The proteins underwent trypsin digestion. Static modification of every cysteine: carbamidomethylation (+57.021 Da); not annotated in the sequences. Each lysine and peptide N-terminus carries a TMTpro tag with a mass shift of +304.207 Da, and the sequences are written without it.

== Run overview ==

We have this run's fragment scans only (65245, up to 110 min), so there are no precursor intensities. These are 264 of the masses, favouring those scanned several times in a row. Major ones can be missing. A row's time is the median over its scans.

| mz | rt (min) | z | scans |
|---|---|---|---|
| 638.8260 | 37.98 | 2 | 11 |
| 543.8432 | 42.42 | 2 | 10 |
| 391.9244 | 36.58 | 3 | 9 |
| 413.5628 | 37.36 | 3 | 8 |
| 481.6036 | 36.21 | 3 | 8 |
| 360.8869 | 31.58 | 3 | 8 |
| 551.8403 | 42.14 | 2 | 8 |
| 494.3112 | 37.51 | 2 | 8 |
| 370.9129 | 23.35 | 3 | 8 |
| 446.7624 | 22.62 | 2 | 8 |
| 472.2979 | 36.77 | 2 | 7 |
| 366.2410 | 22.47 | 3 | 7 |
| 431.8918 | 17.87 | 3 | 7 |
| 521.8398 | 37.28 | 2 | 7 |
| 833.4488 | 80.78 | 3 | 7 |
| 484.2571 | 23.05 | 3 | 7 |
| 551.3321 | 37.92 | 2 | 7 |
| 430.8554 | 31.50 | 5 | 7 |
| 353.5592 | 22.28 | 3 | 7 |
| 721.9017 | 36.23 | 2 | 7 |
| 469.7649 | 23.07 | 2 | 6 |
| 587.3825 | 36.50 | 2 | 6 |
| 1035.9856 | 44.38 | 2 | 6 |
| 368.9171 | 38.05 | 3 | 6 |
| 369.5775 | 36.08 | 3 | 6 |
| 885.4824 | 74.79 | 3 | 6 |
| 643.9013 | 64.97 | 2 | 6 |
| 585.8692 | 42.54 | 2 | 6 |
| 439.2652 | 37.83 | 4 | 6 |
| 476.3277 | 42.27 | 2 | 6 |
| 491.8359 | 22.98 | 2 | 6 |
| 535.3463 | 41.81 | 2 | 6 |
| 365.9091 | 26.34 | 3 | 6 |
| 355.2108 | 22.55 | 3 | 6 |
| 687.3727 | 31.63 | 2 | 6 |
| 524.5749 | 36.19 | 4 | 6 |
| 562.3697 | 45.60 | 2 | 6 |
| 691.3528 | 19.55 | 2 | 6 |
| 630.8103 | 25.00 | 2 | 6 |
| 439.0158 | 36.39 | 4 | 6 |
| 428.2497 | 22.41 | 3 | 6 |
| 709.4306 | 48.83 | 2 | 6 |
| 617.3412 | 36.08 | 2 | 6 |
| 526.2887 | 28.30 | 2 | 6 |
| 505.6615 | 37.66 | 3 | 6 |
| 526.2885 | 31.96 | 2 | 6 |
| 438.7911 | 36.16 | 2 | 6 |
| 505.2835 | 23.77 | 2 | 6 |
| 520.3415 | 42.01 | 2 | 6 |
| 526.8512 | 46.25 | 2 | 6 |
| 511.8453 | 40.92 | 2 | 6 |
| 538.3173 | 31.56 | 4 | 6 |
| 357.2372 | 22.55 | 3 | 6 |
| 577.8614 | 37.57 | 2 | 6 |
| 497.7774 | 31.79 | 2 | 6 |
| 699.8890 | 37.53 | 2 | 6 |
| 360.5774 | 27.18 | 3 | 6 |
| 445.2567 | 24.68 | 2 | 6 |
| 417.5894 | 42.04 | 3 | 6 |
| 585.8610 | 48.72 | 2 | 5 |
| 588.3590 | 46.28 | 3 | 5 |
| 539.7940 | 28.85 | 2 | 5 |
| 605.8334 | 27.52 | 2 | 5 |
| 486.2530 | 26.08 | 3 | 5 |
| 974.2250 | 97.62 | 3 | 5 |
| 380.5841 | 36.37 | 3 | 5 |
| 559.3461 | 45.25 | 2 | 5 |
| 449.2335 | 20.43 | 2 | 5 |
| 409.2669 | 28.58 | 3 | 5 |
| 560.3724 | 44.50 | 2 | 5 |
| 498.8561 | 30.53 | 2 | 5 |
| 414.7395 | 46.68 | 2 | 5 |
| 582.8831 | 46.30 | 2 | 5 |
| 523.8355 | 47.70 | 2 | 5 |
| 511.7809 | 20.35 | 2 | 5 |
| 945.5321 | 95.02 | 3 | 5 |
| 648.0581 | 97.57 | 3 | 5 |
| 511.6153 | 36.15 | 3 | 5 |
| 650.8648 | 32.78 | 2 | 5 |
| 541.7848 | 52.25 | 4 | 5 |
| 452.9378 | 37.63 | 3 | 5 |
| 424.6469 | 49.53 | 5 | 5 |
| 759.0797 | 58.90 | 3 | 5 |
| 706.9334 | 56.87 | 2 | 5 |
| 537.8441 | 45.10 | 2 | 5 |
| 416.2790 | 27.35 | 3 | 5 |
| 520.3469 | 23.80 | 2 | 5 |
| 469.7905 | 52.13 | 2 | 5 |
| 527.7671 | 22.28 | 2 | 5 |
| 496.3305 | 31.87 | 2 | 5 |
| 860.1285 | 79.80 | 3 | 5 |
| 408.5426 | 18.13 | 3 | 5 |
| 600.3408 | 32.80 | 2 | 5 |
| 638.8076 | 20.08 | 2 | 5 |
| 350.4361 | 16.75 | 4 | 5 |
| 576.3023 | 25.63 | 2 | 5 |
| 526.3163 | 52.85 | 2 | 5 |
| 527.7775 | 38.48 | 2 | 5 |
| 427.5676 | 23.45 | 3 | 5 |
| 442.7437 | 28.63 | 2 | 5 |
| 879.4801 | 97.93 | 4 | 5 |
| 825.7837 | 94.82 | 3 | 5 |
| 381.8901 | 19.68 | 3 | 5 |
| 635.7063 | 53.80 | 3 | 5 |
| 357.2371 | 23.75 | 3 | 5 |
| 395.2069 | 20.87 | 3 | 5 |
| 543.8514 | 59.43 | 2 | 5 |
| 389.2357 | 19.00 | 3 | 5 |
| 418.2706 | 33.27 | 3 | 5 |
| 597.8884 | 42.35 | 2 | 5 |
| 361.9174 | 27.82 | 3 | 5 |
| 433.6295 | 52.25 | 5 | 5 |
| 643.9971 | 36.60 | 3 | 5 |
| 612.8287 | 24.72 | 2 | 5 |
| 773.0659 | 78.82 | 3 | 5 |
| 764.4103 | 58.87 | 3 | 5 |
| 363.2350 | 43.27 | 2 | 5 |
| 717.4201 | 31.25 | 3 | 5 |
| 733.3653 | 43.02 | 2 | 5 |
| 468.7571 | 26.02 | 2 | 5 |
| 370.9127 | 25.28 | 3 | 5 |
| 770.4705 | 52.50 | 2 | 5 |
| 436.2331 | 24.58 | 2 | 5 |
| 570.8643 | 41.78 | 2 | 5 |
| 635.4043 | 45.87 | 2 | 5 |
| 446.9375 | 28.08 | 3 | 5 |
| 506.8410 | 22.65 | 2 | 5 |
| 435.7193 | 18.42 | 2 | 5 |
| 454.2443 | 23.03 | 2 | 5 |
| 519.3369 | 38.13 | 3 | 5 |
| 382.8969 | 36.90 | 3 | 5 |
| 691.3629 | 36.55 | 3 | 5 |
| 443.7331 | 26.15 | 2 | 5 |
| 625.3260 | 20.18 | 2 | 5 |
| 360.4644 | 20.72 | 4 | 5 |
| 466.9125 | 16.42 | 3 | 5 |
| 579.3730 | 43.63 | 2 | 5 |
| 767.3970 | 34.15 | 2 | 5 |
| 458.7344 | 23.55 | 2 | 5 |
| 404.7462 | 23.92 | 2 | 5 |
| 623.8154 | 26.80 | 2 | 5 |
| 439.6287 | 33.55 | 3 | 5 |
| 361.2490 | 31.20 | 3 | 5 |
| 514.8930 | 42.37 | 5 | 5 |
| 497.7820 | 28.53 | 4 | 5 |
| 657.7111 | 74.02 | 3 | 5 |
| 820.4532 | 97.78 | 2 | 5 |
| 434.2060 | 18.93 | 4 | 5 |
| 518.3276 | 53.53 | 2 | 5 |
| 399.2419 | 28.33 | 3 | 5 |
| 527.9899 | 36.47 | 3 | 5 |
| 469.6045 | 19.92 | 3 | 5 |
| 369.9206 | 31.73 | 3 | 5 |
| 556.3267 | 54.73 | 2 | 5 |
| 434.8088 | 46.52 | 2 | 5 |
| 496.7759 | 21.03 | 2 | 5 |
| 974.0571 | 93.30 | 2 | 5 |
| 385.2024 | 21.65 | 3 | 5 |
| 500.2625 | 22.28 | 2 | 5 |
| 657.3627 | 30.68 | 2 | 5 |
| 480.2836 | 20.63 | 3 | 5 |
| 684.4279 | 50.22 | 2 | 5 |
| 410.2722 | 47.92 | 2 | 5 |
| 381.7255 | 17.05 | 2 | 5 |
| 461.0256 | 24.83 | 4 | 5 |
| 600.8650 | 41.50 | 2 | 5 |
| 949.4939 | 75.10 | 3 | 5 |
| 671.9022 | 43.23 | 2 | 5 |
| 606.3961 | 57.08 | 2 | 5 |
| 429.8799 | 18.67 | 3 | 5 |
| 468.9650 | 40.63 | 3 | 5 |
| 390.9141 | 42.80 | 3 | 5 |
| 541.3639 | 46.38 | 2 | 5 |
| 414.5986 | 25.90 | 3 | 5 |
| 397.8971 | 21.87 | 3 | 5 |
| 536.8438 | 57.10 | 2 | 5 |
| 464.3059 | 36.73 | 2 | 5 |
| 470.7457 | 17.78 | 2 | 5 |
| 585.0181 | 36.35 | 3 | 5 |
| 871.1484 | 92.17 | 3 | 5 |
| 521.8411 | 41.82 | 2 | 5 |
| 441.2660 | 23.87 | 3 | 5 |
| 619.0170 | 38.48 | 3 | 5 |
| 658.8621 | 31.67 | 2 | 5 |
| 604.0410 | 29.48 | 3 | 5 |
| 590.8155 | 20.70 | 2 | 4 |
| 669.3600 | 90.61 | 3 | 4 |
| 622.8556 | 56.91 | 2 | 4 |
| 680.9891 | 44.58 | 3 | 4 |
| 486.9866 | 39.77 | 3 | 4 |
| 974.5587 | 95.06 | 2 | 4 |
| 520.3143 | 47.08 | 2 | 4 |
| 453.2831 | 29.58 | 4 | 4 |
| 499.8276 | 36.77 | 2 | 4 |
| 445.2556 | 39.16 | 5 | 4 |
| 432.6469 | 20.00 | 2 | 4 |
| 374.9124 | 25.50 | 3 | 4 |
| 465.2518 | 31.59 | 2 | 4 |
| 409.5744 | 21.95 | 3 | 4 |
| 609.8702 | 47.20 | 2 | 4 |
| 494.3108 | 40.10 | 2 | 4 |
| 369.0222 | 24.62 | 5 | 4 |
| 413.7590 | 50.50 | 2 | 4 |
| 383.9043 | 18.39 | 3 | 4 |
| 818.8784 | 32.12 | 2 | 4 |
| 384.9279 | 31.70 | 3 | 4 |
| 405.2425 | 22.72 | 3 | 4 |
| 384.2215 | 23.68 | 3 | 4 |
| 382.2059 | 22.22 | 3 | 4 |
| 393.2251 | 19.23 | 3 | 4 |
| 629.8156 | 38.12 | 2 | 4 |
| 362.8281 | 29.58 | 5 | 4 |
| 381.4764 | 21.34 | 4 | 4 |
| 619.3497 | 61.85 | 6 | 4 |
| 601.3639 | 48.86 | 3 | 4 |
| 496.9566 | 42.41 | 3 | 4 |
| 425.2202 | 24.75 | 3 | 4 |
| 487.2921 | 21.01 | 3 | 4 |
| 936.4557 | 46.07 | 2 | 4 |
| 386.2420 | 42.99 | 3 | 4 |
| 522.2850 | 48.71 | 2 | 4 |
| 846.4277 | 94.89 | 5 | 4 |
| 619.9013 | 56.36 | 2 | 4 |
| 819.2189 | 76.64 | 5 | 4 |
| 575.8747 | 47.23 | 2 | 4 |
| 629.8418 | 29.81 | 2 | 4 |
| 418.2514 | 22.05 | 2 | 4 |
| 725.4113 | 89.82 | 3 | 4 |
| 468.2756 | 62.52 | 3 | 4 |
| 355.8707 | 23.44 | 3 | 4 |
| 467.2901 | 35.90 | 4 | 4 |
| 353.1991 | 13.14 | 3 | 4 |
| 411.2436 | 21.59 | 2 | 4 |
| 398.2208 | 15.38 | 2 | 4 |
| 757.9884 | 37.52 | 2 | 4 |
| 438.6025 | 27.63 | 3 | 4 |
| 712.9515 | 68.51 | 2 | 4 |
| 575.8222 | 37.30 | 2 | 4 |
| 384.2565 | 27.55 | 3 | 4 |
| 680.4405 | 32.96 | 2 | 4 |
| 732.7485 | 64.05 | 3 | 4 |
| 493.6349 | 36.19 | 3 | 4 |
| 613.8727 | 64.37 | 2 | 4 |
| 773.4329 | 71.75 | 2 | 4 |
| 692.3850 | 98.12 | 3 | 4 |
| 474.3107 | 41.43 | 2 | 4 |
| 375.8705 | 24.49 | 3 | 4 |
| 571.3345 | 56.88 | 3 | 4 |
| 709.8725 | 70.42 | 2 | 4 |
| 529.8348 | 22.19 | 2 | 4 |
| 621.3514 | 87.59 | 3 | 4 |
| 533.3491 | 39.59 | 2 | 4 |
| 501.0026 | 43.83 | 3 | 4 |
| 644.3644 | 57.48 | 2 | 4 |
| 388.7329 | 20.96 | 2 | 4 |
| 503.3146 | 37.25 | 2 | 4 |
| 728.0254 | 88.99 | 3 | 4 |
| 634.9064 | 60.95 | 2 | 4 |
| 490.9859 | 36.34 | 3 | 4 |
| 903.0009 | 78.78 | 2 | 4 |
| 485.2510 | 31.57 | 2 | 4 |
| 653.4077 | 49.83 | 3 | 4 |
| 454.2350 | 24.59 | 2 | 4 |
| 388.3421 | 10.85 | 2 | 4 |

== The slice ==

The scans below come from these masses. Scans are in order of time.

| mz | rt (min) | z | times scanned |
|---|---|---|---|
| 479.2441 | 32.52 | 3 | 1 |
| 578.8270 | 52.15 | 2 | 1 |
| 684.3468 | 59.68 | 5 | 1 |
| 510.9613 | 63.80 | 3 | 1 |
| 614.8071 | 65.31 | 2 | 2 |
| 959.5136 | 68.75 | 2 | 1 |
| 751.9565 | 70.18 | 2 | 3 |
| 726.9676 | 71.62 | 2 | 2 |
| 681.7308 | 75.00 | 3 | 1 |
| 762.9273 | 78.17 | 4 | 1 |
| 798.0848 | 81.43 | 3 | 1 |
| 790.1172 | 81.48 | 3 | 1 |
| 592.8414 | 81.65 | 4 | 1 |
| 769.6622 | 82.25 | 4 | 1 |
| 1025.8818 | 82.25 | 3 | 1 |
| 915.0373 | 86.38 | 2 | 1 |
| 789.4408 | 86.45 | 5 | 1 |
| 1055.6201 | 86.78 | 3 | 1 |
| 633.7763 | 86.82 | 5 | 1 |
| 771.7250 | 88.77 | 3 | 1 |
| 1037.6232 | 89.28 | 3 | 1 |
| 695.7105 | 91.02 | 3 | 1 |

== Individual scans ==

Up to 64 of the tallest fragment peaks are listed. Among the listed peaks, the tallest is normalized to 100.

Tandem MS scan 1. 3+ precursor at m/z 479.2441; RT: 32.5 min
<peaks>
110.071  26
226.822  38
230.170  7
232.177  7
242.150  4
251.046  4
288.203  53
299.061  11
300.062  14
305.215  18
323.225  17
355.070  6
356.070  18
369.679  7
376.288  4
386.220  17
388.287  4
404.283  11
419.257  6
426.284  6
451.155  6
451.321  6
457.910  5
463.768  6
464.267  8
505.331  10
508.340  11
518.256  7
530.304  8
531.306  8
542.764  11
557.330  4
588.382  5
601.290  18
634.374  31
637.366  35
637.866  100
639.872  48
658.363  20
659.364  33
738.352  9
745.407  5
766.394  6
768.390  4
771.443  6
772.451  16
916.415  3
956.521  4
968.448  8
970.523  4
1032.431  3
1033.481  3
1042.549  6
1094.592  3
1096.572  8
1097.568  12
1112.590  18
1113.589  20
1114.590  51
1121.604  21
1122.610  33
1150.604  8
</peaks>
Sequence: VTEHM[Oxidation]DDIR (confidence 99%)
Peak identities: {"288.203": "y2", "634.374": "b3", "110.071": "H immonium", "601.290": "y5-64", "305.215": "cleaved tag", "386.220": "b4^2", "404.283": "b1", "505.331": "b2", "738.352": "y6-64", "968.448": "y8-64", "518.256": "y4", "771.443": "b4", "457.910": "precursor-64^3", "376.288": "a1", "1033.481": "b6", "1032.431": "y8"}

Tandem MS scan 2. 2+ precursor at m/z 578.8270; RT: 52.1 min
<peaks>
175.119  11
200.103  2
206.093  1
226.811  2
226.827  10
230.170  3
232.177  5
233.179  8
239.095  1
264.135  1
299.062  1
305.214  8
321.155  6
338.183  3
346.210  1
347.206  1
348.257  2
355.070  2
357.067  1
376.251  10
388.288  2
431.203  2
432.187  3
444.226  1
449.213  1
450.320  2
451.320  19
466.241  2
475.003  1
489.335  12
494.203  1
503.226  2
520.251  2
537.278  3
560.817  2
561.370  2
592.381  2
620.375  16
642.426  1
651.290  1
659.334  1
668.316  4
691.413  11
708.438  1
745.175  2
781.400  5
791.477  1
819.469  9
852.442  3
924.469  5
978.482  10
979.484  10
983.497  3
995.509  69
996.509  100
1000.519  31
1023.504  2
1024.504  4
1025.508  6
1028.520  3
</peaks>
Sequence: ALMAQYR (confidence 99%)
Peak identities: {"620.375": "b3", "489.335": "b2", "691.413": "b4", "175.119": "y1", "376.251": "b1", "819.469": "b5", "305.214": "cleaved tag", "321.155": "y2-17", "781.400": "y6", "668.316": "y5", "537.278": "y4", "338.183": "y2", "520.251": "y4-17", "348.257": "a1", "466.241": "y3", "592.381": "a3", "651.290": "y5-17", "494.203": "internal MAQY", "444.226": "internal LMAQ", "791.477": "a5", "449.213": "y3-17"}

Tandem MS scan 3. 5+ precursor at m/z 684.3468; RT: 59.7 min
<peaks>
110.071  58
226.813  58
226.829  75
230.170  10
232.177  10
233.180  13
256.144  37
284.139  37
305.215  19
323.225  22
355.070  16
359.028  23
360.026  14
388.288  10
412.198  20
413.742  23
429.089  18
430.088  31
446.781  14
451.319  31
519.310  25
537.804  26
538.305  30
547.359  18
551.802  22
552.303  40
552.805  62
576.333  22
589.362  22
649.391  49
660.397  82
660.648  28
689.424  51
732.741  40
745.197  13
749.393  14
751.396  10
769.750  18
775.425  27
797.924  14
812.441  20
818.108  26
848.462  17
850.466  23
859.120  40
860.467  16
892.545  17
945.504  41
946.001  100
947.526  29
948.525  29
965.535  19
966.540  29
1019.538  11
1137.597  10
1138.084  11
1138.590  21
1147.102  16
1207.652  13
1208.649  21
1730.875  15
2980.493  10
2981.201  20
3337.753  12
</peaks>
Sequence: unidentified

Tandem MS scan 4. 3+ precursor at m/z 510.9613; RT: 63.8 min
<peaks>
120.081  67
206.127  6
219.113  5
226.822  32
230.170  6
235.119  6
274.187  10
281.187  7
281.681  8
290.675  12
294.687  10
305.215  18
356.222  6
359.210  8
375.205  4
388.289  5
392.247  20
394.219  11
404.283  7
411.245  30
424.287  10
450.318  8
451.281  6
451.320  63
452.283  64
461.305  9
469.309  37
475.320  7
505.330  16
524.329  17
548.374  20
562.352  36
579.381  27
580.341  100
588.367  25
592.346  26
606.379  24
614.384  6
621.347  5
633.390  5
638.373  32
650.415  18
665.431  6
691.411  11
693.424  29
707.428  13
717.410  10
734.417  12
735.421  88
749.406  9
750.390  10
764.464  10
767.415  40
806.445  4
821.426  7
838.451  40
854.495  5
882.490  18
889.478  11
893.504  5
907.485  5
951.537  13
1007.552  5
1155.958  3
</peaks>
Sequence: FQLAENIHVR (confidence 99%)
Peak identities: {"580.341": "b2", "120.081": "F immonium", "452.283": "b1", "767.415": "y6", "838.451": "y7", "638.373": "y5", "411.245": "y3", "693.424": "b3", "305.215": "cleaved tag", "524.329": "y4", "951.537": "y8", "394.219": "y3-17", "750.390": "y6-17", "274.187": "y2", "764.464": "b4", "424.287": "a1", "749.406": "y6-18", "821.426": "y7-17", "206.127": "y3^2", "665.431": "a3", "621.347": "y5-17", "893.504": "b5", "1007.552": "b6", "375.205": "y6-18^2"}
Probably mixed in: SLTEFAQK, 3+, precursor 511.31. Ions: y1 451.320, b2 505.330, y2 579.381, b3 606.379, y3 650.415, b4 735.421, b5 882.490

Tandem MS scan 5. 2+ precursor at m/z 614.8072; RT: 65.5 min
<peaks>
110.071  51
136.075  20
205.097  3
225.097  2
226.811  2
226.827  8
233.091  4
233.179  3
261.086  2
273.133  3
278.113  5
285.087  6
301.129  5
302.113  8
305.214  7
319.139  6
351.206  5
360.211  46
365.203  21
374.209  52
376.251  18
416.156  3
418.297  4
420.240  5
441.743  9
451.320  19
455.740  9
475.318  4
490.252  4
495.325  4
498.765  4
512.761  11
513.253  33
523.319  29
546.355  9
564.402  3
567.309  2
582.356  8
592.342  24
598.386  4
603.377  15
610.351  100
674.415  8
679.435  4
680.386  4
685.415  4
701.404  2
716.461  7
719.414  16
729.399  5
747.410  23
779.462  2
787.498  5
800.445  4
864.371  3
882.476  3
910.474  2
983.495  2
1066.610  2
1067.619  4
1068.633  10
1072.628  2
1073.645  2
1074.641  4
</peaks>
Sequence: AFSHYNW (confidence 98%)
Peak identities: {"610.351": "b3", "374.209": "b4^2", "110.071": "H immonium", "523.319": "b2", "592.342": "b3-18", "747.410": "b4", "365.203": "b4-18^2", "136.075": "Y immonium", "376.251": "b1", "719.414": "a4", "512.761": "b6^2", "455.740": "b5^2", "582.356": "a3", "302.113": "y2-17", "305.214": "cleaved tag", "319.139": "y2", "729.399": "b4-18", "278.113": "internal YN", "301.129": "y2-18", "495.325": "a2", "205.097": "y1", "882.476": "a5", "225.097": "internal SH", "910.474": "b5"}

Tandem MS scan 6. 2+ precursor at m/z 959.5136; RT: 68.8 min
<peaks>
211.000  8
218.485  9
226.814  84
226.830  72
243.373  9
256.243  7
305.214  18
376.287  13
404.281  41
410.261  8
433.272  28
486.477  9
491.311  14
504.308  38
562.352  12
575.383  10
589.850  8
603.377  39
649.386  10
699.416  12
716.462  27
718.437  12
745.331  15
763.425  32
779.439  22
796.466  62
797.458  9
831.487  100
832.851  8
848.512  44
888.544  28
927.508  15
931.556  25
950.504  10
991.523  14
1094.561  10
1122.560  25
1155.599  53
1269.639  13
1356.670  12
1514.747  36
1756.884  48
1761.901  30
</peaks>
Sequence: VSASNPMMPPSIGAVR (confidence 99%)
Peak identities: {"796.466": "y8", "1155.599": "y11", "404.281": "b1", "1514.747": "y15", "763.425": "b5", "1122.560": "b8", "779.439": "y8-17", "305.214": "cleaved tag", "927.508": "y9", "991.523": "b7", "491.311": "b2", "1269.639": "y12", "376.287": "a1", "699.416": "y7", "1356.670": "y13", "562.352": "b3", "950.504": "precursor-18^2", "1094.561": "a8", "649.386": "b4"}

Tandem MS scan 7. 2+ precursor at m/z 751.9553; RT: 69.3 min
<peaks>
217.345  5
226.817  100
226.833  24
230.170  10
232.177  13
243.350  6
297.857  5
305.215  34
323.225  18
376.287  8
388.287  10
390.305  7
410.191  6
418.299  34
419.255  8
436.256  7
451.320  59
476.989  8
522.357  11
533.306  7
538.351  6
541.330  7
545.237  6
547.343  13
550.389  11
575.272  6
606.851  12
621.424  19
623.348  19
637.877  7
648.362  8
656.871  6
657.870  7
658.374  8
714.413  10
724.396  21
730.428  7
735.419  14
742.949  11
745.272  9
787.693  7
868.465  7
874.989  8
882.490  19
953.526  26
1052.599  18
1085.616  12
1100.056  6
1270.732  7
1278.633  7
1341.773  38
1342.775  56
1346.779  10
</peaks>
Sequence: LESTFAVK (confidence 99%)
Peak identities: {"451.320": "y1", "418.299": "b1", "305.215": "cleaved tag", "953.526": "b6", "882.490": "b5", "621.424": "y3", "1052.599": "b7", "735.419": "b4", "547.343": "b2", "1085.616": "y7", "550.389": "y2", "742.949": "precursor-18^2", "390.305": "a1"}

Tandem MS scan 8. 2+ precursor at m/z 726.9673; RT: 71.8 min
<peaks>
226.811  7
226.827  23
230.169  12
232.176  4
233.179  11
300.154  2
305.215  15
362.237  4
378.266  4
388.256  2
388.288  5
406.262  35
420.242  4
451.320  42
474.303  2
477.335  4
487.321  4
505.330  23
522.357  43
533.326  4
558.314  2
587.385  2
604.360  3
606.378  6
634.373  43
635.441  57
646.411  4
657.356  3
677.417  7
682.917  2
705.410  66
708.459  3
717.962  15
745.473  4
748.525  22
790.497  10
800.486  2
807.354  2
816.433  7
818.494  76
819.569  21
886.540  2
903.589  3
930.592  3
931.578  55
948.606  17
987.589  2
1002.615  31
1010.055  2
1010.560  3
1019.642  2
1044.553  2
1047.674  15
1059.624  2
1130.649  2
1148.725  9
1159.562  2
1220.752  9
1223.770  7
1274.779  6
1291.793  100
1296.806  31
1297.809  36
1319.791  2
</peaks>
Sequence: TVEAILAK (confidence 99%)
Peak identities: {"818.494": "b5", "705.410": "b4", "635.441": "y3", "931.578": "b6", "522.357": "y2", "634.373": "b3", "451.320": "y1", "406.262": "b1", "1002.615": "b7", "505.330": "b2", "748.525": "y4", "819.569": "y5", "948.606": "y6", "717.962": "precursor-18^2", "1047.674": "y7", "305.215": "cleaved tag", "790.497": "a5", "677.417": "a4", "606.378": "a3", "477.335": "a2", "378.266": "a1", "487.321": "b2-18", "930.592": "y6-18", "903.589": "a6", "800.486": "b5-18", "300.154": "internal VEA"}

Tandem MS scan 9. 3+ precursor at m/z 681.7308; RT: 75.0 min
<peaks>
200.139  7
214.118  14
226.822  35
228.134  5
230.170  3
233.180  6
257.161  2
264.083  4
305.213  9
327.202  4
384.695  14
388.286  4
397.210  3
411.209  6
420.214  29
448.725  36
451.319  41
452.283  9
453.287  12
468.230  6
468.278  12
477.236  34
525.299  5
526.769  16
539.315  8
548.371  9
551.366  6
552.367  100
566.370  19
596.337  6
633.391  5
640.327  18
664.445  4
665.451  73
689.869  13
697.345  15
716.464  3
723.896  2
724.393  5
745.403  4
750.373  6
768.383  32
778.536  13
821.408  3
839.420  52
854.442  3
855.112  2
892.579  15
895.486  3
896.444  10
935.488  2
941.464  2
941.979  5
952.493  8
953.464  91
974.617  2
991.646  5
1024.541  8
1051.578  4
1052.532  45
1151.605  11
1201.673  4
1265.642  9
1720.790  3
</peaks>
Sequence: YGN[Deamidated]GAAGGVVNIITK (confidence 99%)
Peak identities: {"552.367": "y2", "953.464": "b8", "665.451": "y3", "839.420": "b6", "1052.532": "b9", "451.319": "y1", "768.383": "b5", "640.327": "b3", "697.345": "b4", "892.579": "y5", "214.118": "internal VN", "778.536": "y4", "468.278": "b1", "1151.605": "b10", "896.444": "b7", "305.213": "cleaved tag", "1265.642": "b11", "1024.541": "a9", "200.139": "internal NI-28", "750.373": "b5-18", "525.299": "b2", "991.646": "y6", "228.134": "internal NI", "327.202": "internal VNI", "821.408": "b6-18", "974.617": "y6-17"}

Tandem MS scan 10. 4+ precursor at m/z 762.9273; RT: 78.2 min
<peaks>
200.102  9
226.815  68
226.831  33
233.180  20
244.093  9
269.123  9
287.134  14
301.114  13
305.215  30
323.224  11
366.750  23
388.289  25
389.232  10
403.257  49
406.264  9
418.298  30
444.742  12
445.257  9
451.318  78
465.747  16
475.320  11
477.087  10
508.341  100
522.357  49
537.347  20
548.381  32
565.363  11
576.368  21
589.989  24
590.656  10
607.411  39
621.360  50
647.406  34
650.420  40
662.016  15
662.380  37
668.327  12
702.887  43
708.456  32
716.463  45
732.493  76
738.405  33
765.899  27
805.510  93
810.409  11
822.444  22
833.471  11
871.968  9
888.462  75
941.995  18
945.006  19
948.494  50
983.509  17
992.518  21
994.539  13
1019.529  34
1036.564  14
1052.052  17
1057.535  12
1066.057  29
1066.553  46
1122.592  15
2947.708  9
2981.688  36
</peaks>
Sequence: LGTAEGDAW[Oxidation]NKDTFIPTVGK (confidence 75%) / other (confidence 25%)
Peak identities: {"508.341": "y2", "805.510": "y5", "451.318": "y1", "948.494": "b7", "403.257": "y5^2", "1066.553": "b14^2 iso1", "607.411": "y3", "662.380": "internal NKD", "1019.529": "b8", "647.406": "b4", "708.456": "y4", "418.298": "b1", "305.215": "cleaved tag", "1066.057": "b14^2", "576.368": "b3", "992.518": "b13^2", "941.995": "b12^2", "983.509": "b13-18^2", "1122.592": "b15^2", "1057.535": "b14-17^2", "833.471": "b6", "475.320": "b2", "244.093": "internal GDA"}

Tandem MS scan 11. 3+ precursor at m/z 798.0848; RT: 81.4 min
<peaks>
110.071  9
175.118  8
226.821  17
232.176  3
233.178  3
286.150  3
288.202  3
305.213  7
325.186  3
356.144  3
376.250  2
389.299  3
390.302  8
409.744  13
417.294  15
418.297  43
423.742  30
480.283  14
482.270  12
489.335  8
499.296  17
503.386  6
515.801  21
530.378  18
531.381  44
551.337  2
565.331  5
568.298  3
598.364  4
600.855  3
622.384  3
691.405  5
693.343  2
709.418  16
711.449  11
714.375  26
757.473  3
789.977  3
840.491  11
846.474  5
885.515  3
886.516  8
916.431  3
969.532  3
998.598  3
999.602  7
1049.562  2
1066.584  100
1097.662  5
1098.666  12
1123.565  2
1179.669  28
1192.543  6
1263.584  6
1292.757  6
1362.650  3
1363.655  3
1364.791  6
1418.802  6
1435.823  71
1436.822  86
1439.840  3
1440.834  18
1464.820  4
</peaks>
Sequence: FIGSHLAVAFESDPEAEIR (confidence 95%) / IFGSHLAVAFESDPEAEIR (confidence 5%)
Peak identities for the leading candidate: {"423.742": "b5^2", "714.375": "y6", "515.801": "b7^2", "709.418": "b4", "480.283": "b6^2", "110.071": "H immonium", "175.118": "y1", "305.213": "cleaved tag", "1192.543": "y10", "1263.584": "y11", "565.331": "b8^2", "691.405": "b4-18", "846.474": "b5", "1363.655": "y12 iso1", "1362.650": "y12", "916.431": "y8", "600.855": "b9^2", "288.202": "y2", "622.384": "b3"}
Probably mixed in: LIPEELVPVQR, 2+, precursor 798.99. Ions: y4 499.296, b2 531.381, y5 598.364, y6 711.449, b4 757.473, y7 840.491, b5 886.516, y8 969.532, b6 999.602, y9 1066.584, b7 1098.666, y10 1179.669

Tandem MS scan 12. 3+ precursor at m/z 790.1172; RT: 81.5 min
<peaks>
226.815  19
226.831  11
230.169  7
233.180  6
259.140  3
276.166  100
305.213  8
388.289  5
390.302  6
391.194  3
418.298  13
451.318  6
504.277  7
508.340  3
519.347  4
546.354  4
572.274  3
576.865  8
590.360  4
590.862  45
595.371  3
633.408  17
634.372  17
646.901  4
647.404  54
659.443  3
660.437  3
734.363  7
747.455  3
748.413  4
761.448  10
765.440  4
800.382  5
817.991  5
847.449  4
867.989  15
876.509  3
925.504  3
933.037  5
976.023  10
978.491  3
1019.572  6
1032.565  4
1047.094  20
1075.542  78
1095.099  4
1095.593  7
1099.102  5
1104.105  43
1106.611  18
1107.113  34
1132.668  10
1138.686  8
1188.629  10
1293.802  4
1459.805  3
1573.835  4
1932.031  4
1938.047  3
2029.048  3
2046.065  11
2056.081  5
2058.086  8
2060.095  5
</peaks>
Sequence: LTDNKIPMLTELDTR (confidence 99%)
Peak identities: {"276.166": "y2", "1075.542": "y9", "647.404": "b6^2", "590.862": "b5^2", "1047.094": "b13^2", "634.372": "b3", "867.989": "y12^2", "418.298": "b1", "976.023": "y14^2", "1188.629": "y10", "761.448": "b8^2", "305.213": "cleaved tag", "504.277": "y4", "734.363": "y6", "390.302": "a1", "817.991": "b9^2", "933.037": "b11^2", "519.347": "b2", "847.449": "y7", "1293.802": "b6", "748.413": "b4", "572.274": "internal PMLTE", "391.194": "y3", "978.491": "y8", "660.437": "internal NKI", "259.140": "y2-17", "925.504": "y13^2"}

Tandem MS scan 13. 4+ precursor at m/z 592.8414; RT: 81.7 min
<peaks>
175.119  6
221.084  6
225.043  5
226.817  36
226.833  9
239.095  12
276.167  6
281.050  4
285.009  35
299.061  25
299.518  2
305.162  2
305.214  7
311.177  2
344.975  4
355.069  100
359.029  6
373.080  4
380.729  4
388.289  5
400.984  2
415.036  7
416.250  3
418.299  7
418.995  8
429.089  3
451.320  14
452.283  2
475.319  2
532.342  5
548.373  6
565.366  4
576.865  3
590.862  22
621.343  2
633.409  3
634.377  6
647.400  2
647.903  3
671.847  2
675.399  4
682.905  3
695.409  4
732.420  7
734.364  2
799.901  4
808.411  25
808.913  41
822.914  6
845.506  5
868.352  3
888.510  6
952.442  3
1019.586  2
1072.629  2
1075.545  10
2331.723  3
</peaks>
Same neutral mass as scan 12, at another charge and at about the same time. Shared peaks include that scan's b1, b3, b5^2, b6^2, y2, y6 and y9.
Sequence: LTDNKIPMLTELDTR (confidence 90%)
Peak identities: {"590.862": "b5^2", "1075.545": "y9", "305.214": "cleaved tag", "418.299": "b1", "276.167": "y2", "175.119": "y1", "634.377": "b3", "647.903": "b6^2 iso1", "647.400": "b6^2", "734.364": "y6"}

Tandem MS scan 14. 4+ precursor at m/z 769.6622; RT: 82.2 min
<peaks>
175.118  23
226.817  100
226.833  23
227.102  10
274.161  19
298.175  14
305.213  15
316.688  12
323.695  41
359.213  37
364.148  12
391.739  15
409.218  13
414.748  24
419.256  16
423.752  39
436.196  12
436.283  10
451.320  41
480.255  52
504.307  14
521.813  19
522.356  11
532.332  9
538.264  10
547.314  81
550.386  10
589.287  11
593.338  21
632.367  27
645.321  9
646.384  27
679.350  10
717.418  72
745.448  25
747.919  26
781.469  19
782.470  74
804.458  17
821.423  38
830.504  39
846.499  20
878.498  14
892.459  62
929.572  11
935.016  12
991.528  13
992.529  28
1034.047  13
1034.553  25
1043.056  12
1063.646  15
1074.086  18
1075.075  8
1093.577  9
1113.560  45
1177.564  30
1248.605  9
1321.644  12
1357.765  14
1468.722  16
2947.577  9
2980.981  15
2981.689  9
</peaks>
Sequence: NQVALVSQNVHLFNDTVANNIAYAR (confidence 99%)
Peak identities: {"547.314": "b2", "717.418": "b4", "892.459": "y8", "480.255": "y4", "830.504": "b5", "821.423": "y7", "992.529": "b15^2", "646.384": "b3", "747.919": "b11^2", "1034.553": "b16-18^2 iso1", "175.118": "y1", "593.338": "y5", "804.458": "b12^2", "1468.722": "y13", "419.256": "b1", "305.213": "cleaved tag", "1357.765": "b10", "1034.047": "b16-18^2", "991.528": "y9", "409.218": "y3", "1321.644": "y12", "935.016": "b14^2", "1043.056": "b16^2", "929.572": "b6"}

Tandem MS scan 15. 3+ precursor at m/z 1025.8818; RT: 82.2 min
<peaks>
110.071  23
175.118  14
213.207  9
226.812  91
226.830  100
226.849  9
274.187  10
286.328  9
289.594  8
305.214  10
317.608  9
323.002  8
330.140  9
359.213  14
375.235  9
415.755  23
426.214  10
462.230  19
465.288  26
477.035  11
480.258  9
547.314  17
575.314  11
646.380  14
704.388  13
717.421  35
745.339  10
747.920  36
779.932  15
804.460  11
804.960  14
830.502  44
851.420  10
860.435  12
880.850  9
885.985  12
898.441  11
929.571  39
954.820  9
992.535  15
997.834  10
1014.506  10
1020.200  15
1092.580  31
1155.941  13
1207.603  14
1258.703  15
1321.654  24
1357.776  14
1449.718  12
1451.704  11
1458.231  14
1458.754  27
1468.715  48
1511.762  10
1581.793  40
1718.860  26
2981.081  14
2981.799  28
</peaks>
The same neutral mass as scan 14, in a different charge state and at about the same time. Recurring here: that scan's b10, b11^2, b12^2, b15^2, y1, y4, y12 and y13.
Sequence: NQVALVSQNVHLFNDTVANNIAYAR (confidence 99%)
Peak identities: {"1468.715": "y13", "830.502": "b5", "1581.793": "y14", "929.571": "b6", "747.920": "b11^2", "717.421": "b4", "1092.580": "y10", "1718.860": "y15", "1321.654": "y12", "110.071": "H immonium", "462.230": "internal NIAY", "547.314": "b2", "1020.200": "precursor-17^3", "1258.703": "b9", "992.535": "b15^2", "175.118": "y1", "646.380": "b3", "1207.603": "y11", "1357.776": "b10", "804.960": "b12^2 iso1", "804.460": "b12^2", "1451.704": "y13-17", "305.214": "cleaved tag", "851.420": "y15-17^2", "330.140": "internal SQN", "480.258": "y4"}

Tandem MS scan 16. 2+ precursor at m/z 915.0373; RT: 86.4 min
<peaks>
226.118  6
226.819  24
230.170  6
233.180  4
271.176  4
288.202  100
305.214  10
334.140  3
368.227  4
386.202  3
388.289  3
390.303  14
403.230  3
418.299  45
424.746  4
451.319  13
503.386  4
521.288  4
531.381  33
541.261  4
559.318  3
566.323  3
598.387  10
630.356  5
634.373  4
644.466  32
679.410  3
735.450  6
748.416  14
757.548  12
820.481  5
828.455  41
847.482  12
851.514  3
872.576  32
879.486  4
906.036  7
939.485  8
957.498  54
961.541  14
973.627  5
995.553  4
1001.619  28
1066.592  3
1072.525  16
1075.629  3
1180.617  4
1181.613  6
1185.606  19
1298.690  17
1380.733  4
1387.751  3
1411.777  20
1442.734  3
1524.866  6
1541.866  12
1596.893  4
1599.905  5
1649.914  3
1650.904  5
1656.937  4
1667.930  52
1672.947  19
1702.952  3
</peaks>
Sequence: LLLLDEPTAGVDIR (confidence 99%)
Peak identities: {"288.202": "y2", "957.498": "y9", "418.299": "b1", "828.455": "y8", "531.381": "b2", "872.576": "b5", "644.466": "b3", "1001.619": "b6", "1411.777": "y13", "1185.606": "y11", "1298.690": "y12", "1072.525": "y10", "390.303": "a1", "757.548": "b4", "1541.866": "b12", "305.214": "cleaved tag", "939.485": "y9-18", "906.036": "precursor-18^2", "973.627": "a6", "630.356": "y6", "541.261": "internal PTAGVD", "503.386": "a2", "271.176": "y2-17", "403.230": "y3", "386.202": "y3-17", "559.318": "y5"}

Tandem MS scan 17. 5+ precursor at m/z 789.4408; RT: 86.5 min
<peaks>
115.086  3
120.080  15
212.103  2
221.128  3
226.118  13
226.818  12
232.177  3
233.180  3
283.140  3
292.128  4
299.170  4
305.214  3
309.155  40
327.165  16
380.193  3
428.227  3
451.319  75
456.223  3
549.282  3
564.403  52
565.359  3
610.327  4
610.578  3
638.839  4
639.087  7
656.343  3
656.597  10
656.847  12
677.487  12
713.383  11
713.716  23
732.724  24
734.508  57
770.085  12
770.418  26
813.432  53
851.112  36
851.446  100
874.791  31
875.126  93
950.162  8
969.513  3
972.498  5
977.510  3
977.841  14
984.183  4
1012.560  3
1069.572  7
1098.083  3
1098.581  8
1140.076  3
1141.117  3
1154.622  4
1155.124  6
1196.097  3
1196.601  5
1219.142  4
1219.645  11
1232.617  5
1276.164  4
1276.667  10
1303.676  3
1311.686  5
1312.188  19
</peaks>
Sequence: EDKIHYREEITDGLENAPQTFIGLLK with an M+1 precursor (confidence 90%)
Peak identities: {"851.446": "b16^3 iso1", "875.126": "b17^3 iso1", "451.319": "y1", "734.508": "y4", "564.403": "y2", "309.155": "internal PQT-18", "851.112": "b16^3", "874.791": "b17^3", "770.418": "b14^3 iso1", "713.716": "b12^3 iso1", "1312.188": "b17^2 iso1", "327.165": "internal PQT", "120.080": "F immonium", "770.085": "b14^3", "677.487": "y3", "1219.645": "b15^2 iso1", "713.383": "b12^3", "1276.667": "b16^2 iso1", "1098.581": "b13^2 iso1", "1069.572": "b12^2", "1155.124": "b14^2 iso1", "1311.686": "b17^2", "1219.142": "b15^2", "1276.164": "b16^2", "1154.622": "b14^2", "305.214": "cleaved tag", "283.140": "internal NAP", "549.282": "b2", "1098.083": "b13^2"}

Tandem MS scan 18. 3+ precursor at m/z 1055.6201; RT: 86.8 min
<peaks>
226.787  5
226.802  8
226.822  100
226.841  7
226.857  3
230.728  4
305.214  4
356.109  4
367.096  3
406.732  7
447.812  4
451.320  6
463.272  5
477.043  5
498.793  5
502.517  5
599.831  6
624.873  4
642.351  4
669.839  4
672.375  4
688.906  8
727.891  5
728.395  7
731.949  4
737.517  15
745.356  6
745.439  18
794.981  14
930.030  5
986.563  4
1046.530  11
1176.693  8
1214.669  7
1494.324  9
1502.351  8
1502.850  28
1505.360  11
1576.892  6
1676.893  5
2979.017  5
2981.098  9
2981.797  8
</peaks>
Sequence: KPDLDAQLVAESIAQQLEKR (confidence 90%)
Peak identities: {"745.439": "b8^2", "737.517": "b1", "794.981": "b9^2", "1176.693": "y7", "688.906": "b7^2", "1214.669": "y19^2", "1576.892": "y11", "930.030": "b12-17^2", "624.873": "b6^2", "986.563": "b13-17^2", "305.214": "cleaved tag"}

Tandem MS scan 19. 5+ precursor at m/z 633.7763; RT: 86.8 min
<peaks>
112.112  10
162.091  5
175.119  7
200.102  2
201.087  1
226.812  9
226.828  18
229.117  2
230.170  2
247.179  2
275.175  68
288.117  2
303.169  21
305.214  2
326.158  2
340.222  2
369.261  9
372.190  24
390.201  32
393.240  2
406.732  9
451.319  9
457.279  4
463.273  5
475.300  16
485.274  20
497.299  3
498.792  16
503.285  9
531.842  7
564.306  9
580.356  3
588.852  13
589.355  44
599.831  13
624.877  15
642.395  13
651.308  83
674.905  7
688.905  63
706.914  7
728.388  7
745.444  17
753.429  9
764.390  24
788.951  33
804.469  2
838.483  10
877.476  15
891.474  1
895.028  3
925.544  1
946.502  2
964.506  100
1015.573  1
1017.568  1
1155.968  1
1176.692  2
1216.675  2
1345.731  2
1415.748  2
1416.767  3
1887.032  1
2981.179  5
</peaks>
Same neutral mass as scan 18, in a different charge state and at about the same time. Recurring here: scan 18's b6^2, b7^2, b8^2 and y7.
Sequence: KPDLDAQLVAESIAQQLEKR (confidence 99%)
Peak identities: {"688.905": "b7^2", "589.355": "b5^2", "788.951": "y11^2", "745.444": "b8^2", "475.300": "b3^2", "624.877": "b6^2", "588.852": "y7^2", "838.483": "y12^2", "753.429": "y10^2", "369.261": "b1^2", "531.842": "b4^2", "175.119": "y1", "305.214": "cleaved tag", "288.117": "internal AES", "1176.692": "y7"}

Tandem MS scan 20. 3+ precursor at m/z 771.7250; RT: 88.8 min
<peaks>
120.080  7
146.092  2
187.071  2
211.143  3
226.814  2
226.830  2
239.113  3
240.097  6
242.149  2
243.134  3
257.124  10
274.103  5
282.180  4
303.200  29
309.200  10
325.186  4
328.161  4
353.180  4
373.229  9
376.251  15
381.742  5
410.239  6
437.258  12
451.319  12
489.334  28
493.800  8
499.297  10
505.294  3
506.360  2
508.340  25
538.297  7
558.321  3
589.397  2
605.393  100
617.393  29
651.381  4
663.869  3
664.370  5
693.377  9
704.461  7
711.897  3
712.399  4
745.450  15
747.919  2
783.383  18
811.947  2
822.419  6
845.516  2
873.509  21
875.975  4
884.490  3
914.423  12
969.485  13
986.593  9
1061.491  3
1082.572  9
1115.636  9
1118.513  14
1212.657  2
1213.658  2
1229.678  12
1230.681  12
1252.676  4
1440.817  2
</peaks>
Sequence: EAYDMFGIIFEGHPNLR (confidence 98%)
Peak identities: {"783.383": "b4", "1118.513": "b7", "969.485": "y8", "914.423": "b5", "499.297": "y4", "693.377": "y6", "1082.572": "y9", "120.080": "F immonium", "822.419": "y7", "1252.676": "y11", "505.294": "b2", "1061.491": "b6"}

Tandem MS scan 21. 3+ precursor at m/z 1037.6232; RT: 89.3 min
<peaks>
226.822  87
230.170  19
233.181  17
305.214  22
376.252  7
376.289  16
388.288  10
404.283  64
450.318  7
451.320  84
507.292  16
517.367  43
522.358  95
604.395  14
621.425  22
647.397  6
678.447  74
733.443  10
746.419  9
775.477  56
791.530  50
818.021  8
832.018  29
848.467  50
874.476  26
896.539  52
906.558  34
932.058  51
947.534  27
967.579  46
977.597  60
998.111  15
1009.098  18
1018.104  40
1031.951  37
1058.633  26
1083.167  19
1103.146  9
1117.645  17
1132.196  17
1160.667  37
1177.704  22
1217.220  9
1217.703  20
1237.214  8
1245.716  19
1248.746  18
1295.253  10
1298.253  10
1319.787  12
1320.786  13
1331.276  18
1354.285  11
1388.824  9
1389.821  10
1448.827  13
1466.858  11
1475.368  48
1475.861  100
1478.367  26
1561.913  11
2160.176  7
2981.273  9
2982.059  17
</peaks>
Sequence: VISEDVGLKLEAATVADLGVAK (confidence 99%)
Peak identities: {"522.358": "y2", "451.320": "y1", "678.447": "y4", "404.283": "b1", "977.597": "y7", "775.477": "b9^2", "896.539": "b11^2", "932.058": "b12^2", "848.467": "b5", "791.530": "y5", "967.579": "b13^2", "517.367": "b2", "1018.104": "b14^2", "1160.667": "b17^2", "1031.951": "precursor-17^3", "906.558": "y6", "832.018": "b10^2", "947.534": "b6", "1177.704": "y9", "621.425": "y3", "305.214": "cleaved tag", "1245.716": "b19^2", "1009.098": "b14-18^2", "1248.746": "y10", "1132.196": "y17^2", "1117.645": "b8", "376.289": "a1", "604.395": "b3", "1448.827": "y12", "1320.786": "y11 iso1", "1319.787": "y11", "1354.285": "y21^2", "1561.913": "y13", "1295.253": "b20^2", "733.443": "b4", "1217.220": "b18^2", "1103.146": "b16^2", "1237.214": "b19-17^2"}

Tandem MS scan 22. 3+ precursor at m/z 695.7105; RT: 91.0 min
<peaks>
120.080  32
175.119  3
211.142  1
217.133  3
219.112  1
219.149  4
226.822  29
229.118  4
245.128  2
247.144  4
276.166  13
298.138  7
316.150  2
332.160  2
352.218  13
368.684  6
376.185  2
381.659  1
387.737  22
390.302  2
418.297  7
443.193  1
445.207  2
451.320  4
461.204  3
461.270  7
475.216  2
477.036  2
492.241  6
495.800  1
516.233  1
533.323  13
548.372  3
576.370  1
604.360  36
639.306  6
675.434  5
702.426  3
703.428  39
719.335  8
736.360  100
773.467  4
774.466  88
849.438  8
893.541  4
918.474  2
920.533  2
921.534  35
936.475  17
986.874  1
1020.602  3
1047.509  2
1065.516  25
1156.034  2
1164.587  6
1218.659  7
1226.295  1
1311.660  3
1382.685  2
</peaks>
Sequence: IDAVAFVESIPFSETR (confidence 99%)
Peak identities: {"736.360": "y6", "774.466": "b5", "703.428": "b4", "604.360": "b3", "921.534": "b6", "120.080": "F immonium", "1065.516": "y9", "936.475": "y8", "533.323": "b2", "276.166": "y2", "719.335": "y6-17", "849.438": "y7", "1218.659": "b9-18", "298.138": "internal VES-18", "418.297": "b1", "1164.587": "y10", "368.684": "y6^2", "639.306": "y5", "492.241": "y4", "675.434": "a4", "219.149": "internal FV-28", "893.541": "a6", "247.144": "internal FV", "229.118": "internal VE", "1020.602": "b7", "1311.660": "y11", "175.119": "y1", "217.133": "internal PF-28", "461.204": "internal PFSE", "1047.509": "y9-18", "332.160": "internal PFS", "245.128": "internal PF", "1382.685": "y12", "475.216": "y4-17", "376.185": "internal FVE", "316.150": "internal VES", "390.302": "a1", "219.112": "internal AF", "576.370": "a3", "211.142": "internal IP"}

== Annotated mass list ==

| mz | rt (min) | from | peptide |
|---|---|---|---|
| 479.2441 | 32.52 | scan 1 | VTEHM[Oxidation]DDIR |
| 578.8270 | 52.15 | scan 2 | ALMAQYR |
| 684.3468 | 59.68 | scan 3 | no label |
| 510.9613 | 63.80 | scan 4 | FQLAENIHVR |
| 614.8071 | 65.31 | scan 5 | AFSHYNW |
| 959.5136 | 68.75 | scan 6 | VSASNPMMPPSIGAVR |
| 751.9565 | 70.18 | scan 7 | LESTFAVK |
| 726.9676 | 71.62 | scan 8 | TVEAILAK |
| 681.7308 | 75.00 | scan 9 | YGN[Deamidated]GAAGGVVNIITK |
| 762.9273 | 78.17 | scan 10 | LGTAEGDAW[Oxidation]NKDTFIPTVGK (uncertain) |
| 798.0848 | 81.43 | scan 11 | FIGSHLAVAFESDPEAEIR |
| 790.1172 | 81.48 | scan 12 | LTDNKIPMLTELDTR |
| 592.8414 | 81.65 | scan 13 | LTDNKIPMLTELDTR |
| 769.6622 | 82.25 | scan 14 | NQVALVSQNVHLFNDTVANNIAYAR |
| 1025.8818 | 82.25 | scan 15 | NQVALVSQNVHLFNDTVANNIAYAR |
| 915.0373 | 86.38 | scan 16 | LLLLDEPTAGVDIR |
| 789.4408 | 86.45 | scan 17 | EDKIHYREEITDGLENAPQTFIGLLK with an M+1 precursor |
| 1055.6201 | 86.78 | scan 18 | KPDLDAQLVAESIAQQLEKR |
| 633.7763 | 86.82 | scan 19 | KPDLDAQLVAESIAQQLEKR |
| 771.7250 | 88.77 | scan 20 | EAYDMFGIIFEGHPNLR |
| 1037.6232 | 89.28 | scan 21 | VISEDVGLKLEAATVADLGVAK |
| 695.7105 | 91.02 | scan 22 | IDAVAFVESIPFSETR |